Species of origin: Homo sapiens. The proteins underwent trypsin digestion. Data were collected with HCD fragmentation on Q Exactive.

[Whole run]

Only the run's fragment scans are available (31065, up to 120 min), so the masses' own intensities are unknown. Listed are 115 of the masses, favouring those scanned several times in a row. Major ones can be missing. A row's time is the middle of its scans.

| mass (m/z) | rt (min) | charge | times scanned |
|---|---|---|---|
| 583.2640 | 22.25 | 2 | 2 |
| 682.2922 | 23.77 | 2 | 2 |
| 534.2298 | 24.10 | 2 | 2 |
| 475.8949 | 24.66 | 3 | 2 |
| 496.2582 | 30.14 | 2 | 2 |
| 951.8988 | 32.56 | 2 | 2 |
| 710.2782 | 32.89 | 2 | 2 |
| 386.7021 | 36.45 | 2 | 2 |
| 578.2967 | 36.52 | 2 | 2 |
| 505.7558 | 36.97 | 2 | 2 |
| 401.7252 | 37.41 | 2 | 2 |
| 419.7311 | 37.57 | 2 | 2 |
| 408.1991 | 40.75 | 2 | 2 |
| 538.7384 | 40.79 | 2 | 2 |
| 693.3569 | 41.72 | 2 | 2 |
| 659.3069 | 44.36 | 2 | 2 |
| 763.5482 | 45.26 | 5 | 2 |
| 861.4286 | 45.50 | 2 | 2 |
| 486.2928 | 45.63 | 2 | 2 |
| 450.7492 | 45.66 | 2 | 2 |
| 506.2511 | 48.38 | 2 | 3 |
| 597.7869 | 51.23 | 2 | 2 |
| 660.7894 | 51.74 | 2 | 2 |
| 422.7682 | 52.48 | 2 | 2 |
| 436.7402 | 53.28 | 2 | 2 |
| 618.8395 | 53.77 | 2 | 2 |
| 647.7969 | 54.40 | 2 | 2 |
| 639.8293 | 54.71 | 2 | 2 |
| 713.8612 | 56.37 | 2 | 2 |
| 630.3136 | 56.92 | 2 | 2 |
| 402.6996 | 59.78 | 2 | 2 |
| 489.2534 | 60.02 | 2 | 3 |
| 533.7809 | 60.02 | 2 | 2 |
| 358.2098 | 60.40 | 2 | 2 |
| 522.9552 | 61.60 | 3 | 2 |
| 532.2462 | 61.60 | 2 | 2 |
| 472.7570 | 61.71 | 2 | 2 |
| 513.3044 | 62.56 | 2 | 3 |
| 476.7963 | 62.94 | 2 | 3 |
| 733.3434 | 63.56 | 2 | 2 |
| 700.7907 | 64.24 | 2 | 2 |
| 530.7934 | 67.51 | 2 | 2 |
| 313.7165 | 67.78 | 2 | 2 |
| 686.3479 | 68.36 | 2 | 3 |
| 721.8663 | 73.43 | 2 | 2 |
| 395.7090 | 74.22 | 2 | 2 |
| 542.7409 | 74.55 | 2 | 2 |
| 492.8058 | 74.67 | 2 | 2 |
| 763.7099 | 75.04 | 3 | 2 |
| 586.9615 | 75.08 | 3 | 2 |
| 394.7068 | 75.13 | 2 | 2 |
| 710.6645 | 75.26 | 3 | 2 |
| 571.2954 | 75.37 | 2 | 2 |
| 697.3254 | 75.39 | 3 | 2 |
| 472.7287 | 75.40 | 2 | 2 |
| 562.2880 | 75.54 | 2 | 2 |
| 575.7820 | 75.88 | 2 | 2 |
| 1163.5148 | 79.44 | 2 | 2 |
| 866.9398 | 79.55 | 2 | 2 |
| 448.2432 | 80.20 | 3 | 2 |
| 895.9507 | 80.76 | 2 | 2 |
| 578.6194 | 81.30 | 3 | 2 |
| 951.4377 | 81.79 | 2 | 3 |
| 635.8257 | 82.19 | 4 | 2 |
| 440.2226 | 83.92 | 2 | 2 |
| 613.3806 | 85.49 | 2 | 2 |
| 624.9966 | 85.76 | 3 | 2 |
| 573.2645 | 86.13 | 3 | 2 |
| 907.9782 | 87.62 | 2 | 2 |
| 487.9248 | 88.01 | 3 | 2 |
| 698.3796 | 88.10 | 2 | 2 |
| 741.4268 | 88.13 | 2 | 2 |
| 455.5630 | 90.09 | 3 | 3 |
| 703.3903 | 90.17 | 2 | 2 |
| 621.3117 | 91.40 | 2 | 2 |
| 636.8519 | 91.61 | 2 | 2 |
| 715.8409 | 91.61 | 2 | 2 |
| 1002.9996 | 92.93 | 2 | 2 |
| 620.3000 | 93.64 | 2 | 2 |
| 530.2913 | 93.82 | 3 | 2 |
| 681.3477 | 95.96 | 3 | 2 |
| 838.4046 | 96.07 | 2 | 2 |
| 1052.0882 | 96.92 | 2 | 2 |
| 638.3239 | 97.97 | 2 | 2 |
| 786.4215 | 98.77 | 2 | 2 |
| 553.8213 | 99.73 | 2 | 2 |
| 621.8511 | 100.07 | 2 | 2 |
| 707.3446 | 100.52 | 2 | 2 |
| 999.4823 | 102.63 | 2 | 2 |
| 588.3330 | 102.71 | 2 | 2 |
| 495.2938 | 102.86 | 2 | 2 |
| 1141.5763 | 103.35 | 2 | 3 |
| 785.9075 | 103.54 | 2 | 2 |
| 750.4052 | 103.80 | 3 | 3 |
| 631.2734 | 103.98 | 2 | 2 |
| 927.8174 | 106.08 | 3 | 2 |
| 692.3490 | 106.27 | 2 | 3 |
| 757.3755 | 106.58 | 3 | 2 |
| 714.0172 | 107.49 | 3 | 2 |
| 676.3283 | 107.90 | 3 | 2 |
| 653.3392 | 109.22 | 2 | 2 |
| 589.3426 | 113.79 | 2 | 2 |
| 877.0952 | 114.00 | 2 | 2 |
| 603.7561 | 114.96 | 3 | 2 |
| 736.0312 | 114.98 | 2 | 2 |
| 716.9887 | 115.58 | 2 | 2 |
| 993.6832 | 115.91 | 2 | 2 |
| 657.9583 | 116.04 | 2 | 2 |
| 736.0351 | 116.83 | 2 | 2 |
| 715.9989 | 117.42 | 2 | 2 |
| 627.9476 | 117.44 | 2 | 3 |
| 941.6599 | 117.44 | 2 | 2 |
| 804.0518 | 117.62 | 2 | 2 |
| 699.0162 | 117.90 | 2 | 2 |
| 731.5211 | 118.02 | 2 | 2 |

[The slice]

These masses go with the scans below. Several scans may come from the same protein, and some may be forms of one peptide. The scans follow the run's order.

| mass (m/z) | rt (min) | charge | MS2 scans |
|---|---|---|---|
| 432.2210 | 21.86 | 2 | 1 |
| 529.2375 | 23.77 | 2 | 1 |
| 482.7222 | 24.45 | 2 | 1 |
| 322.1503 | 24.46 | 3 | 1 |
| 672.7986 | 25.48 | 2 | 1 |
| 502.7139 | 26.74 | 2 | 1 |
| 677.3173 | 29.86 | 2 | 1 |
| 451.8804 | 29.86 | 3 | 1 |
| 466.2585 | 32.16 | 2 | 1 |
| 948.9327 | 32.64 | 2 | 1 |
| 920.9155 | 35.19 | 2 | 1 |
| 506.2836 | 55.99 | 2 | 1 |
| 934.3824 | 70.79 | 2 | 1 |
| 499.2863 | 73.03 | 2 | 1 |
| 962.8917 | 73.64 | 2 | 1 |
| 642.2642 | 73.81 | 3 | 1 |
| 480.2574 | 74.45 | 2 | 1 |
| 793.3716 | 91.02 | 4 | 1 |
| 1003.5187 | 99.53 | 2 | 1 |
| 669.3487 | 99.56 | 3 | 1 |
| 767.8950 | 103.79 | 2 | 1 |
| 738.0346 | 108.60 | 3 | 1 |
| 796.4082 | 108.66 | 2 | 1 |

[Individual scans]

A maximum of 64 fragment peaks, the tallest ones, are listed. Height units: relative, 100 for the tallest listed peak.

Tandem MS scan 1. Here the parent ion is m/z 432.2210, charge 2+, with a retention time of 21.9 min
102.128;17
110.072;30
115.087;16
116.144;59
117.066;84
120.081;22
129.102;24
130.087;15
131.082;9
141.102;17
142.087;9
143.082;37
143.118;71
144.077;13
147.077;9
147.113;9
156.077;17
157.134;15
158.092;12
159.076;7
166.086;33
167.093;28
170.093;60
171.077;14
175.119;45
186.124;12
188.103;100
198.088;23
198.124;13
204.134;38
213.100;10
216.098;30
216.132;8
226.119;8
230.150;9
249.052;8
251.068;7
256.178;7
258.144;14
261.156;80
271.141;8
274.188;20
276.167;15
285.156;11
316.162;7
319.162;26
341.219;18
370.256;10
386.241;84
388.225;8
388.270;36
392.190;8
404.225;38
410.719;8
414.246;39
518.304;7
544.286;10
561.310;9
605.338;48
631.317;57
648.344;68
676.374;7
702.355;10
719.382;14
Fragment ions:
175.12 y1 +R
276.17 y2 +T
561.31 y4 +RE
648.34 y5 +S
719.38 y6 +A
216.10 b2 +[Carbamidomethyl]-SA
158.09 y1-NH3
544.29 y4-NH3
631.32 y5-NH3
316.16 y5-NH3++
702.36 y6-NH3
198.09 b2-H2O
117.07 a1
188.10 a2
Putative peptide: [Carbamidomethyl]-SASRETR
Confidence in the match: 0.85
Alternative assignments: another sequence or form 0.15
From: Filaggrin (FLG, P20930)

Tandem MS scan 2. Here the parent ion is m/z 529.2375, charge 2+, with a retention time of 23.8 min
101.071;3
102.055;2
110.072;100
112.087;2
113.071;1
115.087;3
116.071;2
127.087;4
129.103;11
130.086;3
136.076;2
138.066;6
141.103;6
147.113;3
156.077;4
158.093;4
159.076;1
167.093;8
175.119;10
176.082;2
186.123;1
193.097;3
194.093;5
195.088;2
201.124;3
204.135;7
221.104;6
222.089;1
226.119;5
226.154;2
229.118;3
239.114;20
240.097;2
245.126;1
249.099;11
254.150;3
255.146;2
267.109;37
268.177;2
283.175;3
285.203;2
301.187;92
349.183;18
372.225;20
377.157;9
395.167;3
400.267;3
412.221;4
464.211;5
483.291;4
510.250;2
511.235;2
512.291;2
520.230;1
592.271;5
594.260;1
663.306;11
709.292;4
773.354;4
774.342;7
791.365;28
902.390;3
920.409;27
Fragment ions:
175.12 y1 +R
349.18 y3 +SS
464.21 y4 +D
592.27 y5 +Q
663.31 y6 +A
791.37 y7 +Q
920.41 y8 +E
267.11 b2 +HE
395.17 b3 +Q
594.26 b5 +AQ
709.29 b6 +D
158.09 y1-NH3
245.13 y2-NH3
773.35 y7-H2O
774.34 y7-NH3
902.39 y8-H2O
249.10 b2-H2O
377.16 b3-H2O
239.11 a2
520.23 prec-H2O++
101.07 Q immonium
102.06 E immonium
110.07 H immonium
112.09 R-NH3 immonium
Putative peptide: HEQAQDSSR
Confidence in the match: 0.99
From: Filaggrin (FLG, P20930)

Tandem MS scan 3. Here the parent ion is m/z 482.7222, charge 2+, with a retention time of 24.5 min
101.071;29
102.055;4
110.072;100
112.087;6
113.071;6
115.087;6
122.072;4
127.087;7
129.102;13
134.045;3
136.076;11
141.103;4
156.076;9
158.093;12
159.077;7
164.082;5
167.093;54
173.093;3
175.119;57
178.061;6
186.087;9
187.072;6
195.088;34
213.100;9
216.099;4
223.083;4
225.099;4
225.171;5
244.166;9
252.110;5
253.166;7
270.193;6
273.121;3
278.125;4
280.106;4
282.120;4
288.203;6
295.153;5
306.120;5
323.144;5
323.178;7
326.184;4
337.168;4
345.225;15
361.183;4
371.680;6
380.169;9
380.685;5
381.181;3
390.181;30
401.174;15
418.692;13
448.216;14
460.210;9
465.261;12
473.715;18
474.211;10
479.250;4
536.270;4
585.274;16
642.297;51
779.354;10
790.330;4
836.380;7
Fragment ions:
175.12 y1 +R
361.18 y3 +AD
448.22 y4 +S
585.27 y5 +H
642.30 y6 +G
779.35 y7 +H
390.18 y7++
836.38 y8 +G
418.69 y8++
186.09 b2 +[Carbamidomethyl]-AG
323.14 b3 +H
380.17 b4 +G
790.33 b8
273.12 y2-NH3
216.10 y4-NH3++
381.18 y7-H2O++
101.07 a1
158.09 a2
295.15 a3
473.72 prec-H2O++
474.21 prec-NH3++
159.08 SA internal
167.09 GH-CO internal
187.07 AD internal
195.09 GH internal
225.10 HS internal
252.11 GHG internal
282.12 GHS internal
110.07 H immonium
112.09 R-NH3 immonium
Putative peptide: [Carbamidomethyl]-AGHGHSADR
Confidence in the match: 0.90
From: Filaggrin (FLG, P20930)

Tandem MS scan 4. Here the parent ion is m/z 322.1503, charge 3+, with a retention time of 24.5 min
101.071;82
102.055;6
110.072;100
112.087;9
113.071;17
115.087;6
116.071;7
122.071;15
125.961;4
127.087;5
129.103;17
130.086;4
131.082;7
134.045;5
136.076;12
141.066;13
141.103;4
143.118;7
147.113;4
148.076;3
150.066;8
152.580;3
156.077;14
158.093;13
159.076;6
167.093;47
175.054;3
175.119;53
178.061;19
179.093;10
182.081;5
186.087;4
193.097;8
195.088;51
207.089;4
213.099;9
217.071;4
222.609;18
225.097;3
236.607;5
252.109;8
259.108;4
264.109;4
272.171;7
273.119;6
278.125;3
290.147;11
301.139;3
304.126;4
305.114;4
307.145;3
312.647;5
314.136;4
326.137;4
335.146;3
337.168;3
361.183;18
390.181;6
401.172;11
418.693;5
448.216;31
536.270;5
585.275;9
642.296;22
The same neutral mass as scan 3, at another charge and at about the same time. Shared peaks include that scan's b2, y1, y3, y4, y5, y6, y7++ and y8++.
Fragment ions:
175.12 y1 +R
290.15 y2 +D
361.18 y3 +A
448.22 y4 +S
585.28 y5 +H
642.30 y6 +G
390.18 y7++ +H
418.69 y8++ +G
186.09 b2 +[Carbamidomethyl]-AG
273.12 y2-NH3
312.65 y6-H2O++
101.07 a1
158.09 a2
131.08 SA-CO internal
141.07 SA-H2O internal
159.08 SA internal
167.09 GH-CO internal
195.09 GH internal
207.09 HS-H2O internal
225.10 HS internal
252.11 GHG internal
110.07 H immonium
112.09 R-NH3 immonium
Putative peptide: [Carbamidomethyl]-AGHGHSADR
Confidence in the match: 0.80
Alternative assignments: another sequence or form 0.20
From: Filaggrin (FLG, P20930), if the peptide is right

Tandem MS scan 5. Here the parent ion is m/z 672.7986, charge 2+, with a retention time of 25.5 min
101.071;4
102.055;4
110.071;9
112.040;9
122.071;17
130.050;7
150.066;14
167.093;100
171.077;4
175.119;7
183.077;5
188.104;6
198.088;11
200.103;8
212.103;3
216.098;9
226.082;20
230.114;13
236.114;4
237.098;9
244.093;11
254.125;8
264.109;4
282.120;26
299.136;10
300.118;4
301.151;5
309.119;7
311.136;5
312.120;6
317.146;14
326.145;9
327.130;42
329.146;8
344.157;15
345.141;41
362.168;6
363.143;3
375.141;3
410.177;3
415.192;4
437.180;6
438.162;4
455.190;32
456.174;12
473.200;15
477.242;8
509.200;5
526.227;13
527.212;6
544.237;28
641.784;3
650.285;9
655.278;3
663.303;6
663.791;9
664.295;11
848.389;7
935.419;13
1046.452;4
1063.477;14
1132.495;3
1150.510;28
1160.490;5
Fragment ions:
175.12 y1 +R
477.24 y5
663.30 y7 +GE
848.39 y9 +GQ
935.42 y10 +S
1063.48 y11 +Q
1150.51 y12 +S
282.12 b2 +H[Carbamidomethyl]S
410.18 b3 +Q
1046.45 y11-NH3
1132.50 y12-H2O
264.11 b2-H2O
167.09 a1
254.13 a2
663.79 prec-H2O++
198.09 SAG-H2O internal
216.10 SAG internal
345.14 GESA internal
101.07 Q immonium
102.06 E immonium
110.07 H immonium
664.30 prec-H2O++ 13C
Putative peptide: H[Carbamidomethyl]SQSGQGESAGSR
Confidence in the match: 0.65
Alternative assignments: [Carbamidomethyl]-HSQSGQGESAGSR 0.25
Positional isomers that this scan does not fully resolve.
From: Filaggrin (FLG, P20930)

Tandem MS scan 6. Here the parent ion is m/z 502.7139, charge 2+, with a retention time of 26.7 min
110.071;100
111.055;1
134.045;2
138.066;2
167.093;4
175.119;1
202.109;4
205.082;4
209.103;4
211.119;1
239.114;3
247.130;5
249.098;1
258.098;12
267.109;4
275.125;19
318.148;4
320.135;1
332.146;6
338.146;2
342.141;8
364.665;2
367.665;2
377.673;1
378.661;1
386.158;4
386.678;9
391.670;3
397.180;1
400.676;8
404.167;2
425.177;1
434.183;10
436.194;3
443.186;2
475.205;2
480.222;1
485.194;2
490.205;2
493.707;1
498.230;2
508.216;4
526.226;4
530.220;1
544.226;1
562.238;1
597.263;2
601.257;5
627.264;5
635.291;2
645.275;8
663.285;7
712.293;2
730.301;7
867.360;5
Fragment ions:
134.05 y1 +D
205.08 y2 +A
342.14 y3 +H
443.19 y4 +T
530.22 y5 +S
601.26 y6 +A
730.30 y7 +E
867.36 y8 +H
434.18 y8++
275.13 b2 +HH
404.17 b3 +E
475.21 b4 +A
562.24 b5 +S
663.29 b6 +T
332.15 b6++
400.68 b7++ +H
436.19 b8++ +A
425.18 y4-H2O
712.29 y7-H2O
386.16 b3-H2O
544.23 b5-H2O
645.28 b6-H2O
391.67 b7-H2O++
247.13 a2
635.29 a6
493.71 prec-H2O++
209.10 HA internal
211.12 TH-CO internal
239.11 TH internal
249.10 HE-H2O internal
267.11 HE internal
320.14 HEA-H2O internal
338.15 HEA internal
110.07 H immonium
Putative peptide: HHEASTHAD
Confidence in the match: 0.99
From: Filaggrin (FLG, P20930)

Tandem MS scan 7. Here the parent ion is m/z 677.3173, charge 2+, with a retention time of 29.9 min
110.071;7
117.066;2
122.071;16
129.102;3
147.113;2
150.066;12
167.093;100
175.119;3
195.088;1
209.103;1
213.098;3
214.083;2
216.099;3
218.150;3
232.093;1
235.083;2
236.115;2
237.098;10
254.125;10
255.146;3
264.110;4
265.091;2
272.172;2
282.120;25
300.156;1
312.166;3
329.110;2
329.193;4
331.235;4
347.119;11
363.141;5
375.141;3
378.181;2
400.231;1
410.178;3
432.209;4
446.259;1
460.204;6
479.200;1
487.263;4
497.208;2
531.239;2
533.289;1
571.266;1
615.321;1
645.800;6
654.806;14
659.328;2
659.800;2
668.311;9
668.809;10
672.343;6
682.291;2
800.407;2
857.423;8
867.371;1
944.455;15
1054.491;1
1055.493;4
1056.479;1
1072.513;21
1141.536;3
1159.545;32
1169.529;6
Fragment ions:
175.12 y1 +R
272.17 y2 +P
329.19 y3 +G
400.23 y4 +A
487.26 y5 +S
615.32 y6 +Q
672.34 y7 +G
800.41 y8 +Q
857.42 y9 +G
944.46 y10 +S
1072.51 y11 +Q
1159.55 y12 +S
282.12 b2 +H[Carbamidomethyl]S
410.18 b3 +Q
497.21 b4 +S
682.29 b6 +GQ
867.37 b8 +GQ
255.15 y2-NH3
312.17 y3-NH3
1055.49 y11-NH3
1141.54 y12-H2O
571.27 y12-H2O++
264.11 b2-H2O
479.20 b4-H2O
167.09 a1
254.13 a2
668.31 prec-H2O++
668.81 prec-NH3++
216.10 SQ internal
110.07 H immonium
Putative peptide: H[Carbamidomethyl]SQSGQGQSAGPR
Confidence in the match: 0.55
Alternative assignments: [Carbamidomethyl]-HSQSGQGQSAGPR 0.35
Positional isomers that this scan does not fully resolve.
From: Filaggrin (FLG, P20930)

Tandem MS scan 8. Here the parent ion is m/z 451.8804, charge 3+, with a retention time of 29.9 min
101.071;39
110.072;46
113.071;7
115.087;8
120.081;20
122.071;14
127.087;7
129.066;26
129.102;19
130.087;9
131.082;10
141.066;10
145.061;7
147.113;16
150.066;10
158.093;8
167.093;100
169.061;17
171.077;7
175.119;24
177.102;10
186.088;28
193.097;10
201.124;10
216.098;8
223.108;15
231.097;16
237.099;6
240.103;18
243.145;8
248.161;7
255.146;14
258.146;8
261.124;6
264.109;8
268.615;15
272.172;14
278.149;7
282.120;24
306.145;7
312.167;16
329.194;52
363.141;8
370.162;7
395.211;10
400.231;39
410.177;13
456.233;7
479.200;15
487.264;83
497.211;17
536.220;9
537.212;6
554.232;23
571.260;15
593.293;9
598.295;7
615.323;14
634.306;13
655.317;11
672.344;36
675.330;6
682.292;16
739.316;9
Fragment ions:
175.12 y1 +R
272.17 y2 +P
329.19 y3 +G
400.23 y4 +A
487.26 y5 +S
615.32 y6 +Q
672.34 y7 +G
282.12 b2 +[Carbamidomethyl]-HS
410.18 b3 +Q
497.21 b4 +S
554.23 b5 +G
682.29 b6 +Q
739.32 b7 +G
370.16 b7++
158.09 y1-NH3
255.15 y2-NH3
312.17 y3-NH3
598.30 y6-NH3
655.32 y7-NH3
264.11 b2-H2O
479.20 b4-H2O
240.10 b4-H2O++
536.22 b5-H2O
537.21 b5-NH3
268.62 b5-H2O++
167.09 a1
129.07 AG internal
145.06 SG internal
186.09 GQ internal
216.10 SQ internal
101.07 Q immonium
110.07 H immonium
Putative peptide: [Carbamidomethyl]-HSQSGQGQSAGPR
Confidence in the match: 0.50
Alternative assignments: H[Carbamidomethyl]SQSGQGQSAGPR 0.25; another sequence or form 0.25
Positional isomers that this scan does not fully resolve.
From: Filaggrin (FLG, P20930), if the peptide is right

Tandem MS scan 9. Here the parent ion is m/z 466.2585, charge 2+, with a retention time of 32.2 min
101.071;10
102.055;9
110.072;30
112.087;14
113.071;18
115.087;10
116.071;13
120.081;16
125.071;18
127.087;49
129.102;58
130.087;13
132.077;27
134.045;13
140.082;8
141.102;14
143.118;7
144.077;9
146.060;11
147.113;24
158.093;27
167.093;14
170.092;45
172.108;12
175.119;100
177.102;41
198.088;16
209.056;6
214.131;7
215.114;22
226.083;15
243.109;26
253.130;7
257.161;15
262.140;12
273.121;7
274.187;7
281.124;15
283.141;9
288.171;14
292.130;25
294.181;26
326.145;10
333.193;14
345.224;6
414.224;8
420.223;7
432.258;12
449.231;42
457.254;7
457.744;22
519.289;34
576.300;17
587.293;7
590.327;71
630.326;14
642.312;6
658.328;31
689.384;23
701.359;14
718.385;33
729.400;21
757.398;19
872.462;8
Fragment ions:
175.12 y1 +R
274.19 y2 +V
345.22 y3 +A
432.26 y4 +S
519.29 y5 +S
590.33 y6 +A
718.39 y7 +Q
214.13 b2 +RG
587.29 b6
658.33 b7 +A
757.40 b8 +V
158.09 y1-NH3
257.16 y2-NH3
701.36 y7-NH3
729.40 a8
457.25 prec-H2O++
457.74 prec-NH3++
101.07 Q immonium
112.09 R-NH3 immonium
Putative peptide: RGQASSAVR
Confidence in the match: 0.99
From: Filaggrin (FLG, P20930)

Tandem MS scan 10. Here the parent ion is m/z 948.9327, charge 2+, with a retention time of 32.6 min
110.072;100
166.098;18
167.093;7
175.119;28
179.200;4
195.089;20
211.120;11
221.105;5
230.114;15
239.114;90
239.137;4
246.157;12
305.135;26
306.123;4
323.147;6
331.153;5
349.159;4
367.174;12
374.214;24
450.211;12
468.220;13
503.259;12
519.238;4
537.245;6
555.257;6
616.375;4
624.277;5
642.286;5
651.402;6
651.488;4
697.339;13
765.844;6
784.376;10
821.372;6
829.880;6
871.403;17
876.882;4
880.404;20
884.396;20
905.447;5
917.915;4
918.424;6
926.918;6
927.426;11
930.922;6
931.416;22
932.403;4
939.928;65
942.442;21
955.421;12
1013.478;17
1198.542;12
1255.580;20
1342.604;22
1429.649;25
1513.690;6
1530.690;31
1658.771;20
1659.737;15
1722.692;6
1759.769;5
Fragment ions:
175.12 y1 +R
246.16 y2 +A
374.21 y3 +Q
503.26 y4 +E
697.34 y5 +H[Carbamidomethyl]
784.38 y6 +S
871.40 y7 +S
942.44 y8 +A
1013.48 y9 +A
1198.54 y11 +GQ
1255.58 y12 +G
1342.60 y13 +S
1429.65 y14 +S
1530.69 y15 +T
765.84 y15++
1658.77 y16 +Q
829.88 y16++
880.40 y17++ +T
239.11 b2 +HT
367.17 b3 +Q
468.22 b4 +T
555.26 b5 +S
642.29 b6 +S
884.40 b9 +GGQ
955.42 b10 +A
821.37 y16-NH3++
221.11 b2-H2O
349.16 b3-H2O
450.21 b4-H2O
537.25 b5-H2O
624.28 b6-H2O
211.12 a2
927.43 a10
939.93 prec-H2O++
230.11 TQ internal
110.07 H immonium
Putative peptide: HTQTSSGGQAASSH[Carbamidomethyl]EQAR
Confidence in the match: 0.85
Alternative assignments: another sequence or form 0.15
From: Filaggrin (FLG, P20930)

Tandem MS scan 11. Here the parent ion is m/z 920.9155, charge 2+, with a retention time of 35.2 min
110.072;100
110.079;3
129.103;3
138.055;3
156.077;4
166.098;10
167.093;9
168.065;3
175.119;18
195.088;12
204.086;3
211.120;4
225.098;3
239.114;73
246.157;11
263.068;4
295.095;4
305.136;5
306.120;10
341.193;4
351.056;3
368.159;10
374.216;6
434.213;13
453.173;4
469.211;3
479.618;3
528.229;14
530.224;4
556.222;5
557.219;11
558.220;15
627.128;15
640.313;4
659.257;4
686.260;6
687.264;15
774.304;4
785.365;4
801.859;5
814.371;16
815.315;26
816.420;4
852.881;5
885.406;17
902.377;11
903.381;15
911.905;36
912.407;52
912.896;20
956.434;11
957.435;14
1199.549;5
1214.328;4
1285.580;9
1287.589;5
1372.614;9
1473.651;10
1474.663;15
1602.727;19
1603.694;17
Against scan 10, the neutral mass is about 56.03 Da lighter. Recurring here: that scan's b2, y1, y2 and y3. Moved by the same mass, divided by the ion's charge: that scan's y16 to 1602.73, y16++ to 801.86.
Fragment ions:
175.12 y1 +R
246.16 y2 +A
374.22 y3 +Q
640.31 y5 +HE
814.37 y7 +SS
885.41 y8 +A
1285.58 y13
1372.61 y14 +S
1473.65 y15 +T
1602.73 y16 +Q[Deamidated]
801.86 y16++
239.11 b2 +HT
368.16 b3 +Q[Deamidated]
469.21 b4 +T
211.12 a2
911.91 prec-H2O++
912.41 prec-NH3++
225.10 SH internal
110.07 H immonium
1474.66 y15 13C
Putative peptide: HTQ[Deamidated]TSSGGQAASSHEQAR
Confidence in the match: 0.98
From: Filaggrin (FLG, P20930)

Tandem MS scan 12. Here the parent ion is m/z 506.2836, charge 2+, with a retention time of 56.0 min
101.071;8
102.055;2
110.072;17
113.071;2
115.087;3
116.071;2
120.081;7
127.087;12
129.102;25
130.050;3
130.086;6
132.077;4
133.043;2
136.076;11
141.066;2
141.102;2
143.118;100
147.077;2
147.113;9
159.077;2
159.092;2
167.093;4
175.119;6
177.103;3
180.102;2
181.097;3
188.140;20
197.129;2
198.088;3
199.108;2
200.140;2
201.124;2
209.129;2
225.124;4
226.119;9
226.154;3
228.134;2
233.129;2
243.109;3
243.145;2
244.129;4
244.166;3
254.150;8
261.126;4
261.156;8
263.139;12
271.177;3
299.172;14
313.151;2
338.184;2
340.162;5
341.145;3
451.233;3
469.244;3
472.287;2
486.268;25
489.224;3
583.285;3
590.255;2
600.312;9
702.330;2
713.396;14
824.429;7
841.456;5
Fragment ions:
147.11 y1 +K
261.16 y2 +N
486.27 y4 +PQ
600.31 y5 +N
713.40 y6 +I
841.46 y7 +Q
299.17 b2 +[Carbamidomethyl]-IQ
129.10 y1-H2O
130.09 y1-NH3
243.15 y2-H2O
244.13 y2-NH3
469.24 y4-NH3
583.29 y5-NH3
824.43 y7-NH3
143.12 a1
271.18 a2
200.14 IN-CO internal
226.12 PQ internal
228.13 IN internal
243.11 QN internal
340.16 NPQ internal
101.07 Q immonium
Putative peptide: [Carbamidomethyl]-IQINPQNK
Confidence in the match: 0.90
From: Dolichyl-diphosphooligosaccharide--protein glycosyltransferase subunit DAD1 (DAD1, P61803)

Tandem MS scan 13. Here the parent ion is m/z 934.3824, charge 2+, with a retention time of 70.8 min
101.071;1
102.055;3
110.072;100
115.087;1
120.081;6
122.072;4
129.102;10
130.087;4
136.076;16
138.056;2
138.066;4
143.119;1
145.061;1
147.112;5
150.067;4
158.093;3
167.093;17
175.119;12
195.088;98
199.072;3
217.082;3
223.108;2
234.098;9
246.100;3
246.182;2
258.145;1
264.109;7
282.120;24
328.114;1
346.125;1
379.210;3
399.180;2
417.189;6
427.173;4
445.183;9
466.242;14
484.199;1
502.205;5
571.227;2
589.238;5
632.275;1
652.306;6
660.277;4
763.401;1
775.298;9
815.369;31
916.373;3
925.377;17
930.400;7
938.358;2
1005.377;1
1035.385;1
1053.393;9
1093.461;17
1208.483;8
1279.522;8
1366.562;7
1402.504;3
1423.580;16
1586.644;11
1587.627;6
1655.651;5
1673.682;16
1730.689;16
Fragment ions:
175.12 y1 +R
379.21 y3 +GF
466.24 y4 +S
652.31 y6 +GE
815.37 y7 +Y
930.40 y8 +D
1093.46 y9 +Y
1208.48 y10 +D
1279.52 y11 +A
1366.56 y12 +S
1423.58 y13 +G
1586.64 y14 +Y
1673.68 y15 +S
1730.69 y16 +G
195.09 b2 +HG
282.12 b3 +S
445.18 b4 +Y
502.21 b5 +G
589.24 b6 +S
660.28 b7 +A
775.30 b8 +D
938.36 b9 +Y
1053.39 b10 +D
158.09 y1-NH3
1655.65 y15-H2O
264.11 b3-H2O
427.17 b4-H2O
484.20 b5-H2O
571.23 b6-H2O
1035.39 b10-H2O
167.09 a2
417.19 a4
632.28 a7
925.38 prec-H2O++
145.06 GS internal
199.07 ES-H2O internal
217.08 ES internal
102.06 E immonium
110.07 H immonium
120.08 F immonium
136.08 Y immonium
Putative peptide: HGSYGSADYDYGESGFR
Confidence in the match: 0.99
From: Filaggrin (FLG, P20930)

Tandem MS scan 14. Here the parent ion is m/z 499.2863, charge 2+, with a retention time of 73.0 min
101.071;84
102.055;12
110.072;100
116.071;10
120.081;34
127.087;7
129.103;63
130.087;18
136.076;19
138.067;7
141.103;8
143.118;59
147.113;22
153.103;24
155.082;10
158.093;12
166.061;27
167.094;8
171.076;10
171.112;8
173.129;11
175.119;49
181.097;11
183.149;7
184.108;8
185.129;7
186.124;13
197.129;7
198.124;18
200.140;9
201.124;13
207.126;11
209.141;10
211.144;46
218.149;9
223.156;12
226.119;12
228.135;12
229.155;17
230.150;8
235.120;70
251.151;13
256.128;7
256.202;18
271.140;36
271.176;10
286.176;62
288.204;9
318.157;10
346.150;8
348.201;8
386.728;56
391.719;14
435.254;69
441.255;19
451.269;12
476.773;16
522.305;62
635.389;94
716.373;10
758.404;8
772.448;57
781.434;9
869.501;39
Fragment ions:
175.12 y1 +R
288.20 y2 +L
451.27 y3 +Y
522.31 y4 +A
635.39 y5 +L
772.45 y6 +H
386.73 y6++
869.50 y7 +P
435.25 y7++
226.12 b2 +[Carbamidomethyl]-AP
158.09 y1-NH3
271.18 y2-NH3
101.07 a1
198.12 a2
185.13 LA internal
207.13 PH-CO internal
223.16 HL-CO internal
235.12 PH internal
251.15 HL internal
348.20 PHL internal
110.07 H immonium
136.08 Y immonium
Putative peptide: [Carbamidomethyl]-APHLAYLR
Confidence in the match: 0.90
From: Acetyl-CoA acetyltransferase, cytosolic (ACAT2, Q9BWD1)

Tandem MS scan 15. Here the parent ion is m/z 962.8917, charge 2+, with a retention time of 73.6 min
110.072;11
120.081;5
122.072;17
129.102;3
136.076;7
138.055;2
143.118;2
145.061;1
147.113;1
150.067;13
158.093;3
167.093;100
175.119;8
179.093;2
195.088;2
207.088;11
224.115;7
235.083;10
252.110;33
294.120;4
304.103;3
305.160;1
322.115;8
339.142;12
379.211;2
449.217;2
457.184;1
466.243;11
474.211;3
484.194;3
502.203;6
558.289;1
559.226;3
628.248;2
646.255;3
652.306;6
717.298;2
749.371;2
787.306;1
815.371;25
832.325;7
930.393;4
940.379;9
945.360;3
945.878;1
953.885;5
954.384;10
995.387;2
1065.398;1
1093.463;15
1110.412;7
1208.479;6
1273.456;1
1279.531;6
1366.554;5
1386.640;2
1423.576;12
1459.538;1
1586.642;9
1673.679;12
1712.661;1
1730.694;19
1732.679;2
Fragment ions:
175.12 y1 +R
379.21 y3 +GF
466.24 y4 +S
652.31 y6 +GE
815.37 y7 +Y
930.39 y8 +D
1093.46 y9 +Y
1208.48 y10 +D
1279.53 y11 +A
1366.55 y12 +S
1423.58 y13 +G
1586.64 y14 +Y
1673.68 y15 +S
1730.69 y16 +G
195.09 b1 +[Carbamidomethyl]-H
252.11 b2 +G
339.14 b3 +S
502.20 b4 +Y
559.23 b5 +G
646.26 b6 +S
717.30 b7 +A
832.33 b8 +D
995.39 b9 +Y
1110.41 b10 +D
1459.54 b13 +YGE
158.09 y1-NH3
305.16 y2-NH3
449.22 y4-NH3
457.18 y8-NH3++
484.19 b4-H2O
628.25 b6-H2O
167.09 a1
224.12 a2
474.21 a4
953.89 prec-H2O++
954.38 prec-NH3++
145.06 GS internal
110.07 H immonium
120.08 F immonium
136.08 Y immonium
Putative peptide: [Carbamidomethyl]-HGSYGSADYDYGESGFR
Confidence in the match: 0.45
Alternative assignments: H[Carbamidomethyl]GSYGSADYDYGESGFR 0.40
Positional isomers that this scan does not fully resolve.
From: Filaggrin (FLG, P20930)

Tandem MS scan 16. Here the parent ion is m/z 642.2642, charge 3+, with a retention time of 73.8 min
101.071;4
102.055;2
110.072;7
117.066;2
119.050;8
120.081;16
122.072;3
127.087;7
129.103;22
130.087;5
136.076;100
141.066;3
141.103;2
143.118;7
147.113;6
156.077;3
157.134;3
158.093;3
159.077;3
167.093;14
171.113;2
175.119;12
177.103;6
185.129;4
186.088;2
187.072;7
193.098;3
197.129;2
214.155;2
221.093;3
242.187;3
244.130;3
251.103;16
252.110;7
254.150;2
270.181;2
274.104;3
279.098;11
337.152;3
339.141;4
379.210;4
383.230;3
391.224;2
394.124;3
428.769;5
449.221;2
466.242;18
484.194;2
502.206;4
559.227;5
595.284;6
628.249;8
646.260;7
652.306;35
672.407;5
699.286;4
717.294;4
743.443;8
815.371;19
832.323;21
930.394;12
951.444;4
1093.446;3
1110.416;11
Fragment ions:
175.12 y1 +R
379.21 y3 +GF
466.24 y4 +S
595.28 y5 +E
652.31 y6 +G
815.37 y7 +Y
930.39 y8 +D
252.11 b2 +[Carbamidomethyl]-HG
339.14 b3 +S
502.21 b4 +Y
559.23 b5 +G
646.26 b6 +S
717.29 b7 +A
832.32 b8 +D
1110.42 b10 +YD
158.09 y1-NH3
484.19 b4-H2O
628.25 b6-H2O
699.29 b7-H2O
167.09 a1
141.07 SA-H2O internal
159.08 SA internal
187.07 AD internal
193.10 YG-CO internal
221.09 YG internal
251.10 SY internal
274.10 SAD internal
279.10 DY internal
394.12 DYD internal
102.06 E immonium
110.07 H immonium
120.08 F immonium
136.08 Y immonium
Putative peptide: [Carbamidomethyl]-HGSYGSADYDYGESGFR
Confidence in the match: 0.40
Alternative assignments: H[Carbamidomethyl]GSYGSADYDYGESGFR 0.30; another sequence or form 0.30
Positional isomers that this scan does not fully resolve.
From: Filaggrin (FLG, P20930), if the peptide is right

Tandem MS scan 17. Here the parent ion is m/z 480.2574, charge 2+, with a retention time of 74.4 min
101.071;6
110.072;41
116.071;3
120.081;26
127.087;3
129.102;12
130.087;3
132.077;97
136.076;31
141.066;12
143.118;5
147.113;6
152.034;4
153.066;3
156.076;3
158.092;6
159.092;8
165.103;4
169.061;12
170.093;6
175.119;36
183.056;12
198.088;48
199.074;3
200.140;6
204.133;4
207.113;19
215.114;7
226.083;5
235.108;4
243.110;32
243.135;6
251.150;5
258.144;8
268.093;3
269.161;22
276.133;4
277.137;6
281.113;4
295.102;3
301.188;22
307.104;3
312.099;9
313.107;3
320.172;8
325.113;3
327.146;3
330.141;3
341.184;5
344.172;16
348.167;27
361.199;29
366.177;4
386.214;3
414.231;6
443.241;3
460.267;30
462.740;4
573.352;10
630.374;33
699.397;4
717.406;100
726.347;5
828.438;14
Fragment ions:
175.12 y1 +R
361.20 y2 +W
460.27 y3 +V
573.35 y4 +L
630.37 y5 +G
717.41 y6 +S
243.11 b2 +[Carbamidomethyl]-GQ
330.14 b3 +S
158.09 y1-NH3
344.17 y2-NH3
443.24 y3-NH3
699.40 y6-H2O
828.44 y7-NH3
414.23 y7-H2O++
226.08 b2-NH3
215.11 a2
258.14 SGL internal
101.07 Q immonium
159.09 W immonium
Putative peptide: [Carbamidomethyl]-GQSGLVWR
Confidence in the match: 0.70
Alternative assignments: another sequence or form 0.30
From: Filaggrin (FLG, P20930), if the peptide is right

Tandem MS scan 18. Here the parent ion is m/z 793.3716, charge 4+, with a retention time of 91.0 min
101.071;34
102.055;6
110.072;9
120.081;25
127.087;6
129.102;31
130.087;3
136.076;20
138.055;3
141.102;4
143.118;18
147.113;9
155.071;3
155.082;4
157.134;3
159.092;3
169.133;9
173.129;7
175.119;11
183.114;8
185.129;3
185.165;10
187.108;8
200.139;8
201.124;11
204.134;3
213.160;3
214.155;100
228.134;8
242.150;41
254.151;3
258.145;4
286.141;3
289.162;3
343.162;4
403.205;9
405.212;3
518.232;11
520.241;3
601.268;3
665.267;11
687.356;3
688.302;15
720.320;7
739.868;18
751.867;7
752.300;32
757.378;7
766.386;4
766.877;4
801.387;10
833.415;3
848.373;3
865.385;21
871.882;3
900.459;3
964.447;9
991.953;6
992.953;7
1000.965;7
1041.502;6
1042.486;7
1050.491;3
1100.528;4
Fragment ions:
175.12 y1 +R
289.16 y2 +N
403.21 y3 +N
518.23 y4 +D
665.27 y5 +M[Oxidation]
752.30 y6 +S
865.39 y7 +L
964.45 b8
601.27 y5-CH4SO
688.30 y6-CH4SO
801.39 y7-CH4SO
101.07 Q immonium
102.06 E immonium
110.07 H immonium
120.08 F immonium
Putative peptide: C[Carbamidomethyl]LFEAEITQIQ[Deamidated]SHISDMSVILSM[Oxidation]DNNR with an M+2 precursor
Confidence in the match: 0.40
Alternative assignments: C[Carbamidomethyl]LFEAEITQ[Deamidated]IQSHISDMSVILSM[Oxidation]DNNR with an M+2 precursor 0.30; C[Carbamidomethyl]LFEAEITQIQSHISDMSVILSM[Oxidation]DNNR with an M+3 precursor 0.15
The extra dalton could be deamidation or an isotope peak.
From: Keratin, type II cytoskeletal 71 (KRT71, Q3SY84) (or a close relative)

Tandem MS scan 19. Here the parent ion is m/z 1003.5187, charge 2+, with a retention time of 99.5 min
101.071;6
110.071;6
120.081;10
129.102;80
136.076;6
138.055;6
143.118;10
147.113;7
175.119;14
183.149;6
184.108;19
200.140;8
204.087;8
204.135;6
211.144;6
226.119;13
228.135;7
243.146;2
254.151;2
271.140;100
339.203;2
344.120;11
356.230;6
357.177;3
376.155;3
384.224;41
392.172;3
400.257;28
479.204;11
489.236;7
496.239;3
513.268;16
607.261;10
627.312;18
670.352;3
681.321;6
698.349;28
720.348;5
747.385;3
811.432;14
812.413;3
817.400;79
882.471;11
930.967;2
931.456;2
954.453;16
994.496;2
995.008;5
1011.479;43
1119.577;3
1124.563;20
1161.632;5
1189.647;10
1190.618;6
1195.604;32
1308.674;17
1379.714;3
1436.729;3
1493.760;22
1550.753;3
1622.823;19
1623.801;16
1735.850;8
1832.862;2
Fragment ions:
175.12 y1 +R
392.17 y3 +GC[Carbamidomethyl]
479.20 y4 +S
607.26 y6 +GA
720.35 y7 +L
817.40 y8 +P
954.45 y9 +H
1011.48 y10 +G
1124.56 y11 +L
1195.60 y12 +A
1308.67 y13 +I
1379.71 y14 +A
1436.73 y15 +G
1493.76 y16 +G
747.39 y16++
1622.82 y17 +E
271.14 b2 +[Carbamidomethyl]-VN
384.22 b3 +I
513.27 b4 +E
627.31 b6 +GG
698.35 b7 +A
811.43 b8 +I
882.47 b9 +A
1189.65 b12 +LGH
496.24 b4-NH3
681.32 b7-NH3
129.10 a1
243.15 a2
356.23 a3
670.35 a7
1161.63 a12
995.01 prec-NH3++
183.15 PL-CO internal
200.14 NI-CO internal
211.14 PL internal
228.14 NI internal
339.20 PLGA internal
357.18 NIE internal
110.07 H immonium
Putative peptide: [Carbamidomethyl]-VNIEGGAIALGHPLGASGC[Carbamidomethyl]R
Confidence in the match: 0.75
Alternative assignments: another sequence or form 0.25
From: Acetyl-CoA acetyltransferase, cytosolic (ACAT2, Q9BWD1), if the peptide is right

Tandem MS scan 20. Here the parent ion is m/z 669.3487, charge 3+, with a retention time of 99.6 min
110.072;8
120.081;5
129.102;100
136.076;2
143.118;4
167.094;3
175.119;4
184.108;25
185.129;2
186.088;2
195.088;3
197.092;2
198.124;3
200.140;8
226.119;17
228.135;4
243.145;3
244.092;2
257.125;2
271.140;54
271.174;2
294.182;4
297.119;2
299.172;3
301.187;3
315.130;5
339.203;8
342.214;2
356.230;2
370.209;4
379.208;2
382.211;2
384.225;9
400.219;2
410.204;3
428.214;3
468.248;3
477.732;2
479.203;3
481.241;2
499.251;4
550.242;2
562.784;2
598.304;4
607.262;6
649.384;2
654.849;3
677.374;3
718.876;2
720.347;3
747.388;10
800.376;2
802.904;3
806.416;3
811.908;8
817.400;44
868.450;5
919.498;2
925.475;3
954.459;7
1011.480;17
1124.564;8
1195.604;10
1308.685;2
Fragment ions:
175.12 y1 +R
479.20 y4 +SGC[Carbamidomethyl]
550.24 y5 +A
607.26 y6 +G
720.35 y7 +L
817.40 y8 +P
954.46 y9 +H
477.73 y9++
1011.48 y10 +G
1124.56 y11 +L
562.78 y11++
1195.60 y12 +A
598.30 y12++
1308.69 y13 +I
654.85 y13++
718.88 y15++ +GA
747.39 y16++ +G
811.91 y17++ +E
868.45 y18++ +I
925.48 y19++ +N
271.14 b2 +[Carbamidomethyl]-VN
384.23 b3 +I
800.38 y8-NH3
802.90 y17-H2O++
129.10 a1
243.15 a2
356.23 a3
167.09 GH-CO internal
185.13 AI internal
186.09 GGA internal
195.09 GH internal
200.14 NI-CO internal
228.14 NI internal
244.09 EGG internal
299.17 GGAI internal
315.13 EGGA internal
339.20 PLGA internal
379.21 ALGH internal
110.07 H immonium
Putative peptide: [Carbamidomethyl]-VNIEGGAIALGHPLGASGC[Carbamidomethyl]R
Confidence in the match: 0.85
Alternative assignments: another sequence or form 0.15
From: Acetyl-CoA acetyltransferase, cytosolic (ACAT2, Q9BWD1)

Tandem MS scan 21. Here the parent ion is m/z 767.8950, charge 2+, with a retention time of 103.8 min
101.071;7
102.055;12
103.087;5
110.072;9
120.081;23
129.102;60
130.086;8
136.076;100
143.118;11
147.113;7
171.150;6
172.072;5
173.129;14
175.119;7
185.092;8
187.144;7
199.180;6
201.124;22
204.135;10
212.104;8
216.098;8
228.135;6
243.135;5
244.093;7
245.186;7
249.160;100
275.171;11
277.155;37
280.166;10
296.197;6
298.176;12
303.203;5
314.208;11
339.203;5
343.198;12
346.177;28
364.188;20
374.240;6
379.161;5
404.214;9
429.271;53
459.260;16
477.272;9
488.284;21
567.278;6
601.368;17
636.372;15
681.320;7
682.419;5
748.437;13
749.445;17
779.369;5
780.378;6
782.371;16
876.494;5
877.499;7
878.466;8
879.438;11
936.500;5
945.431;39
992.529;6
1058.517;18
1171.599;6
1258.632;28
Fragment ions:
147.11 y1 +K
204.14 y2 +G
275.17 y3 +A
404.21 y4 +E
567.28 y5 +Y
681.32 y6 +N
782.37 y7 +T
945.43 y8 +Y
1058.52 y9 +I
1171.60 y10 +L
1258.63 y11 +S
277.16 b2 +YI
364.19 b3 +S
477.27 b4 +L
129.10 y1-H2O
130.09 y1-NH3
346.18 b3-H2O
459.26 b4-H2O
249.16 a2
173.13 IS-CO internal
201.12 IS internal
216.10 TN internal
296.20 ISL-H2O internal
314.21 ISL internal
379.16 YTN internal
102.06 E immonium
136.08 Y immonium
Putative peptide: YISLIYTNYEAGK
Confidence in the match: 0.99
From: Glutathione S-transferase P (GSTP1, P09211)

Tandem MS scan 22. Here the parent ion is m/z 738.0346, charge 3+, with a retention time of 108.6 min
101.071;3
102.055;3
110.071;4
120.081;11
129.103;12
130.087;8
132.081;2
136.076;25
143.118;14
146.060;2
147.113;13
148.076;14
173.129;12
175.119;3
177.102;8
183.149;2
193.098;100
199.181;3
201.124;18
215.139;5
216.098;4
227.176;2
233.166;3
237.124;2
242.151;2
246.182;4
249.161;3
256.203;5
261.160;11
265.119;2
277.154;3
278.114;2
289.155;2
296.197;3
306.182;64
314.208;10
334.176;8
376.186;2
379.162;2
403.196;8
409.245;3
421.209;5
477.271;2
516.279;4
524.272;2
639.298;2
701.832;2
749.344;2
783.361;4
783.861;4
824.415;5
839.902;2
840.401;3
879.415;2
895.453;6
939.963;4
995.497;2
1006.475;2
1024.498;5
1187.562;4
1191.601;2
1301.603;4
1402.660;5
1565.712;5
Fragment ions:
147.11 y1 +K
246.18 y2 +V
409.25 y3 +Y
524.27 y4 +D
639.30 y5 +D
824.42 y7 +GK
895.45 y8 +A
1024.50 y9 +E
1187.56 y10 +Y
1301.60 y11 +N
1402.66 y12 +T
701.83 y12++
1565.71 y13 +Y
783.36 y13++
839.90 y14++ +I
939.96 y16++ +SL
334.18 b2 +[Carbamidomethyl]-YI
421.21 b3 +S
129.10 y1-H2O
130.09 y1-NH3
403.20 b3-H2O
516.28 b4-H2O
193.10 a1
306.18 a2
173.13 IS-CO internal
199.18 LI-CO internal
201.12 IS internal
216.10 TN internal
227.18 LI internal
237.12 YT-CO internal
249.16 IY-CO internal
265.12 YT internal
277.15 IY internal
278.11 NY internal
296.20 ISL-H2O internal
314.21 ISL internal
379.16 YTN internal
477.27 SLIY internal
102.06 E immonium
136.08 Y immonium
783.86 y13++ 13C
840.40 y14++ 13C
Putative peptide: [Carbamidomethyl]-YISLIYTNYEAGKDDYVK
Confidence in the match: 0.70
Alternative assignments: another sequence or form 0.30
From: Glutathione S-transferase P (GSTP1, P09211), if the peptide is right

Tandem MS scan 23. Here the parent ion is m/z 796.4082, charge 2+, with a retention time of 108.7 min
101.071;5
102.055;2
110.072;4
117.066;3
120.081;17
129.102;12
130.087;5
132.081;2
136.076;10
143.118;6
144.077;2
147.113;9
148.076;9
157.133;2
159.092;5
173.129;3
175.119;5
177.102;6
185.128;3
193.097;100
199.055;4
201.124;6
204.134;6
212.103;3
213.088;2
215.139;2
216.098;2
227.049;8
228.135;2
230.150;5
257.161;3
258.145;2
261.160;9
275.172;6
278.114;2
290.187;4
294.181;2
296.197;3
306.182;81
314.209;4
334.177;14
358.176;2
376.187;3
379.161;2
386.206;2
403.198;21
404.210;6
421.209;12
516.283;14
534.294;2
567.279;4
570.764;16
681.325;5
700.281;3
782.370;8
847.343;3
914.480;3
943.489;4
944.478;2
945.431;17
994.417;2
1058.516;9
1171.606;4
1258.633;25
Against scan 21, the neutral mass is about 57.03 Da heavier. Recurring here: that scan's y3, y5, y6, y7, y8, y9, y10 and y11. Moved by the same mass: scan 21's b2 to 334.18, b3 to 421.21, b4 to 534.29.
Fragment ions:
147.11 y1 +K
204.13 y2 +G
275.17 y3 +A
567.28 y5 +YE
681.33 y6 +N
782.37 y7 +T
945.43 y8 +Y
1058.52 y9 +I
1171.61 y10 +L
1258.63 y11 +S
334.18 b2 +[Carbamidomethyl]-YI
421.21 b3 +S
534.29 b4 +L
129.10 y1-H2O
130.09 y1-NH3
257.16 y3-H2O
258.15 y3-NH3
386.21 y4-H2O
403.20 b3-H2O
516.28 b4-H2O
193.10 a1
306.18 a2
173.13 IS-CO internal
201.12 IS internal
216.10 TN internal
278.11 NY internal
296.20 ISL-H2O internal
314.21 ISL internal
379.16 YTN internal
102.06 E immonium
136.08 Y immonium
Putative peptide: [Carbamidomethyl]-YISLIYTNYEAGK
Confidence in the match: 0.70
Alternative assignments: another sequence or form 0.30
From: Glutathione S-transferase P (GSTP1, P09211), if the peptide is right

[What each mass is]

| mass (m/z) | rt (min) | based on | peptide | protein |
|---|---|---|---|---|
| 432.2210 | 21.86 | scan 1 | [Carbamidomethyl]-SASRETR | FLG |
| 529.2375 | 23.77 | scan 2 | HEQAQDSSR | FLG |
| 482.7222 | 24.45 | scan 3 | [Carbamidomethyl]-AGHGHSADR | FLG |
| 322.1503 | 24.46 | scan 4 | [Carbamidomethyl]-AGHGHSADR (uncertain) | FLG, if the peptide is right |
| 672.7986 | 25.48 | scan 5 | H[Carbamidomethyl]SQSGQGESAGSR (site uncertain) | FLG |
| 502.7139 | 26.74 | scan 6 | HHEASTHAD | FLG |
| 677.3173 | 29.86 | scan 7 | H[Carbamidomethyl]SQSGQGQSAGPR (site uncertain) | FLG |
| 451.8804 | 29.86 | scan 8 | [Carbamidomethyl]-HSQSGQGQSAGPR (only a guess) | FLG, if the peptide is right |
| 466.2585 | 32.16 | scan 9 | RGQASSAVR | FLG |
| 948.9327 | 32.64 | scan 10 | HTQTSSGGQAASSH[Carbamidomethyl]EQAR | FLG |
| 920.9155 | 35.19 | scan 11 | HTQ[Deamidated]TSSGGQAASSHEQAR | FLG |
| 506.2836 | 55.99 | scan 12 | [Carbamidomethyl]-IQINPQNK | DAD1 |
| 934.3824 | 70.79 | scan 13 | HGSYGSADYDYGESGFR | FLG |
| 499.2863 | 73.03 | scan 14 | [Carbamidomethyl]-APHLAYLR | ACAT2 |
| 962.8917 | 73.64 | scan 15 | [Carbamidomethyl]-HGSYGSADYDYGESGFR (site uncertain) | FLG |
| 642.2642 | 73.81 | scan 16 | [Carbamidomethyl]-HGSYGSADYDYGESGFR (only a guess) | FLG, if the peptide is right |
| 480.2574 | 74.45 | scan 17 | [Carbamidomethyl]-GQSGLVWR (uncertain) | FLG, if the peptide is right |
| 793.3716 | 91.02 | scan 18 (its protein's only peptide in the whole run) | C[Carbamidomethyl]LFEAEITQIQ[Deamidated]SHISDMSVILSM[Oxidation]DNNR with an M+2 precursor (uncertain) | KRT71 (or a close relative) (rests on one peptide) |
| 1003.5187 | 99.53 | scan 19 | [Carbamidomethyl]-VNIEGGAIALGHPLGASGC[Carbamidomethyl]R (uncertain) | ACAT2, if the peptide is right |
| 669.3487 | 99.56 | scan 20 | [Carbamidomethyl]-VNIEGGAIALGHPLGASGC[Carbamidomethyl]R | ACAT2 |
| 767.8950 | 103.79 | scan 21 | YISLIYTNYEAGK | GSTP1 |
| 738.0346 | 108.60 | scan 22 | [Carbamidomethyl]-YISLIYTNYEAGKDDYVK (uncertain) | GSTP1, if the peptide is right |
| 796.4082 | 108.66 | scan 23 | [Carbamidomethyl]-YISLIYTNYEAGK (uncertain) | GSTP1, if the peptide is right |

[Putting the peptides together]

- Scans 1, 2, 3, 5, 6, 7, 9, 10, 11, 13 and 15: 9 peptides of Filaggrin (FLG, P20930). These scans cover residues 2630-2647, 2767-2775, 2858-2866, 3262-3270, 3320-3328, 3518-3530, 3808-3814, 3842-3854 and 3976-3992 of its 4061 residues. Scans 4, 8, 16 and 17 may belong here too.
- Scans 14 and 20: 2 peptides of Acetyl-CoA acetyltransferase, cytosolic (ACAT2, Q9BWD1). These scans cover residues 125-132 and 342-361 of its 397 residues. Scan 19 may belong here too.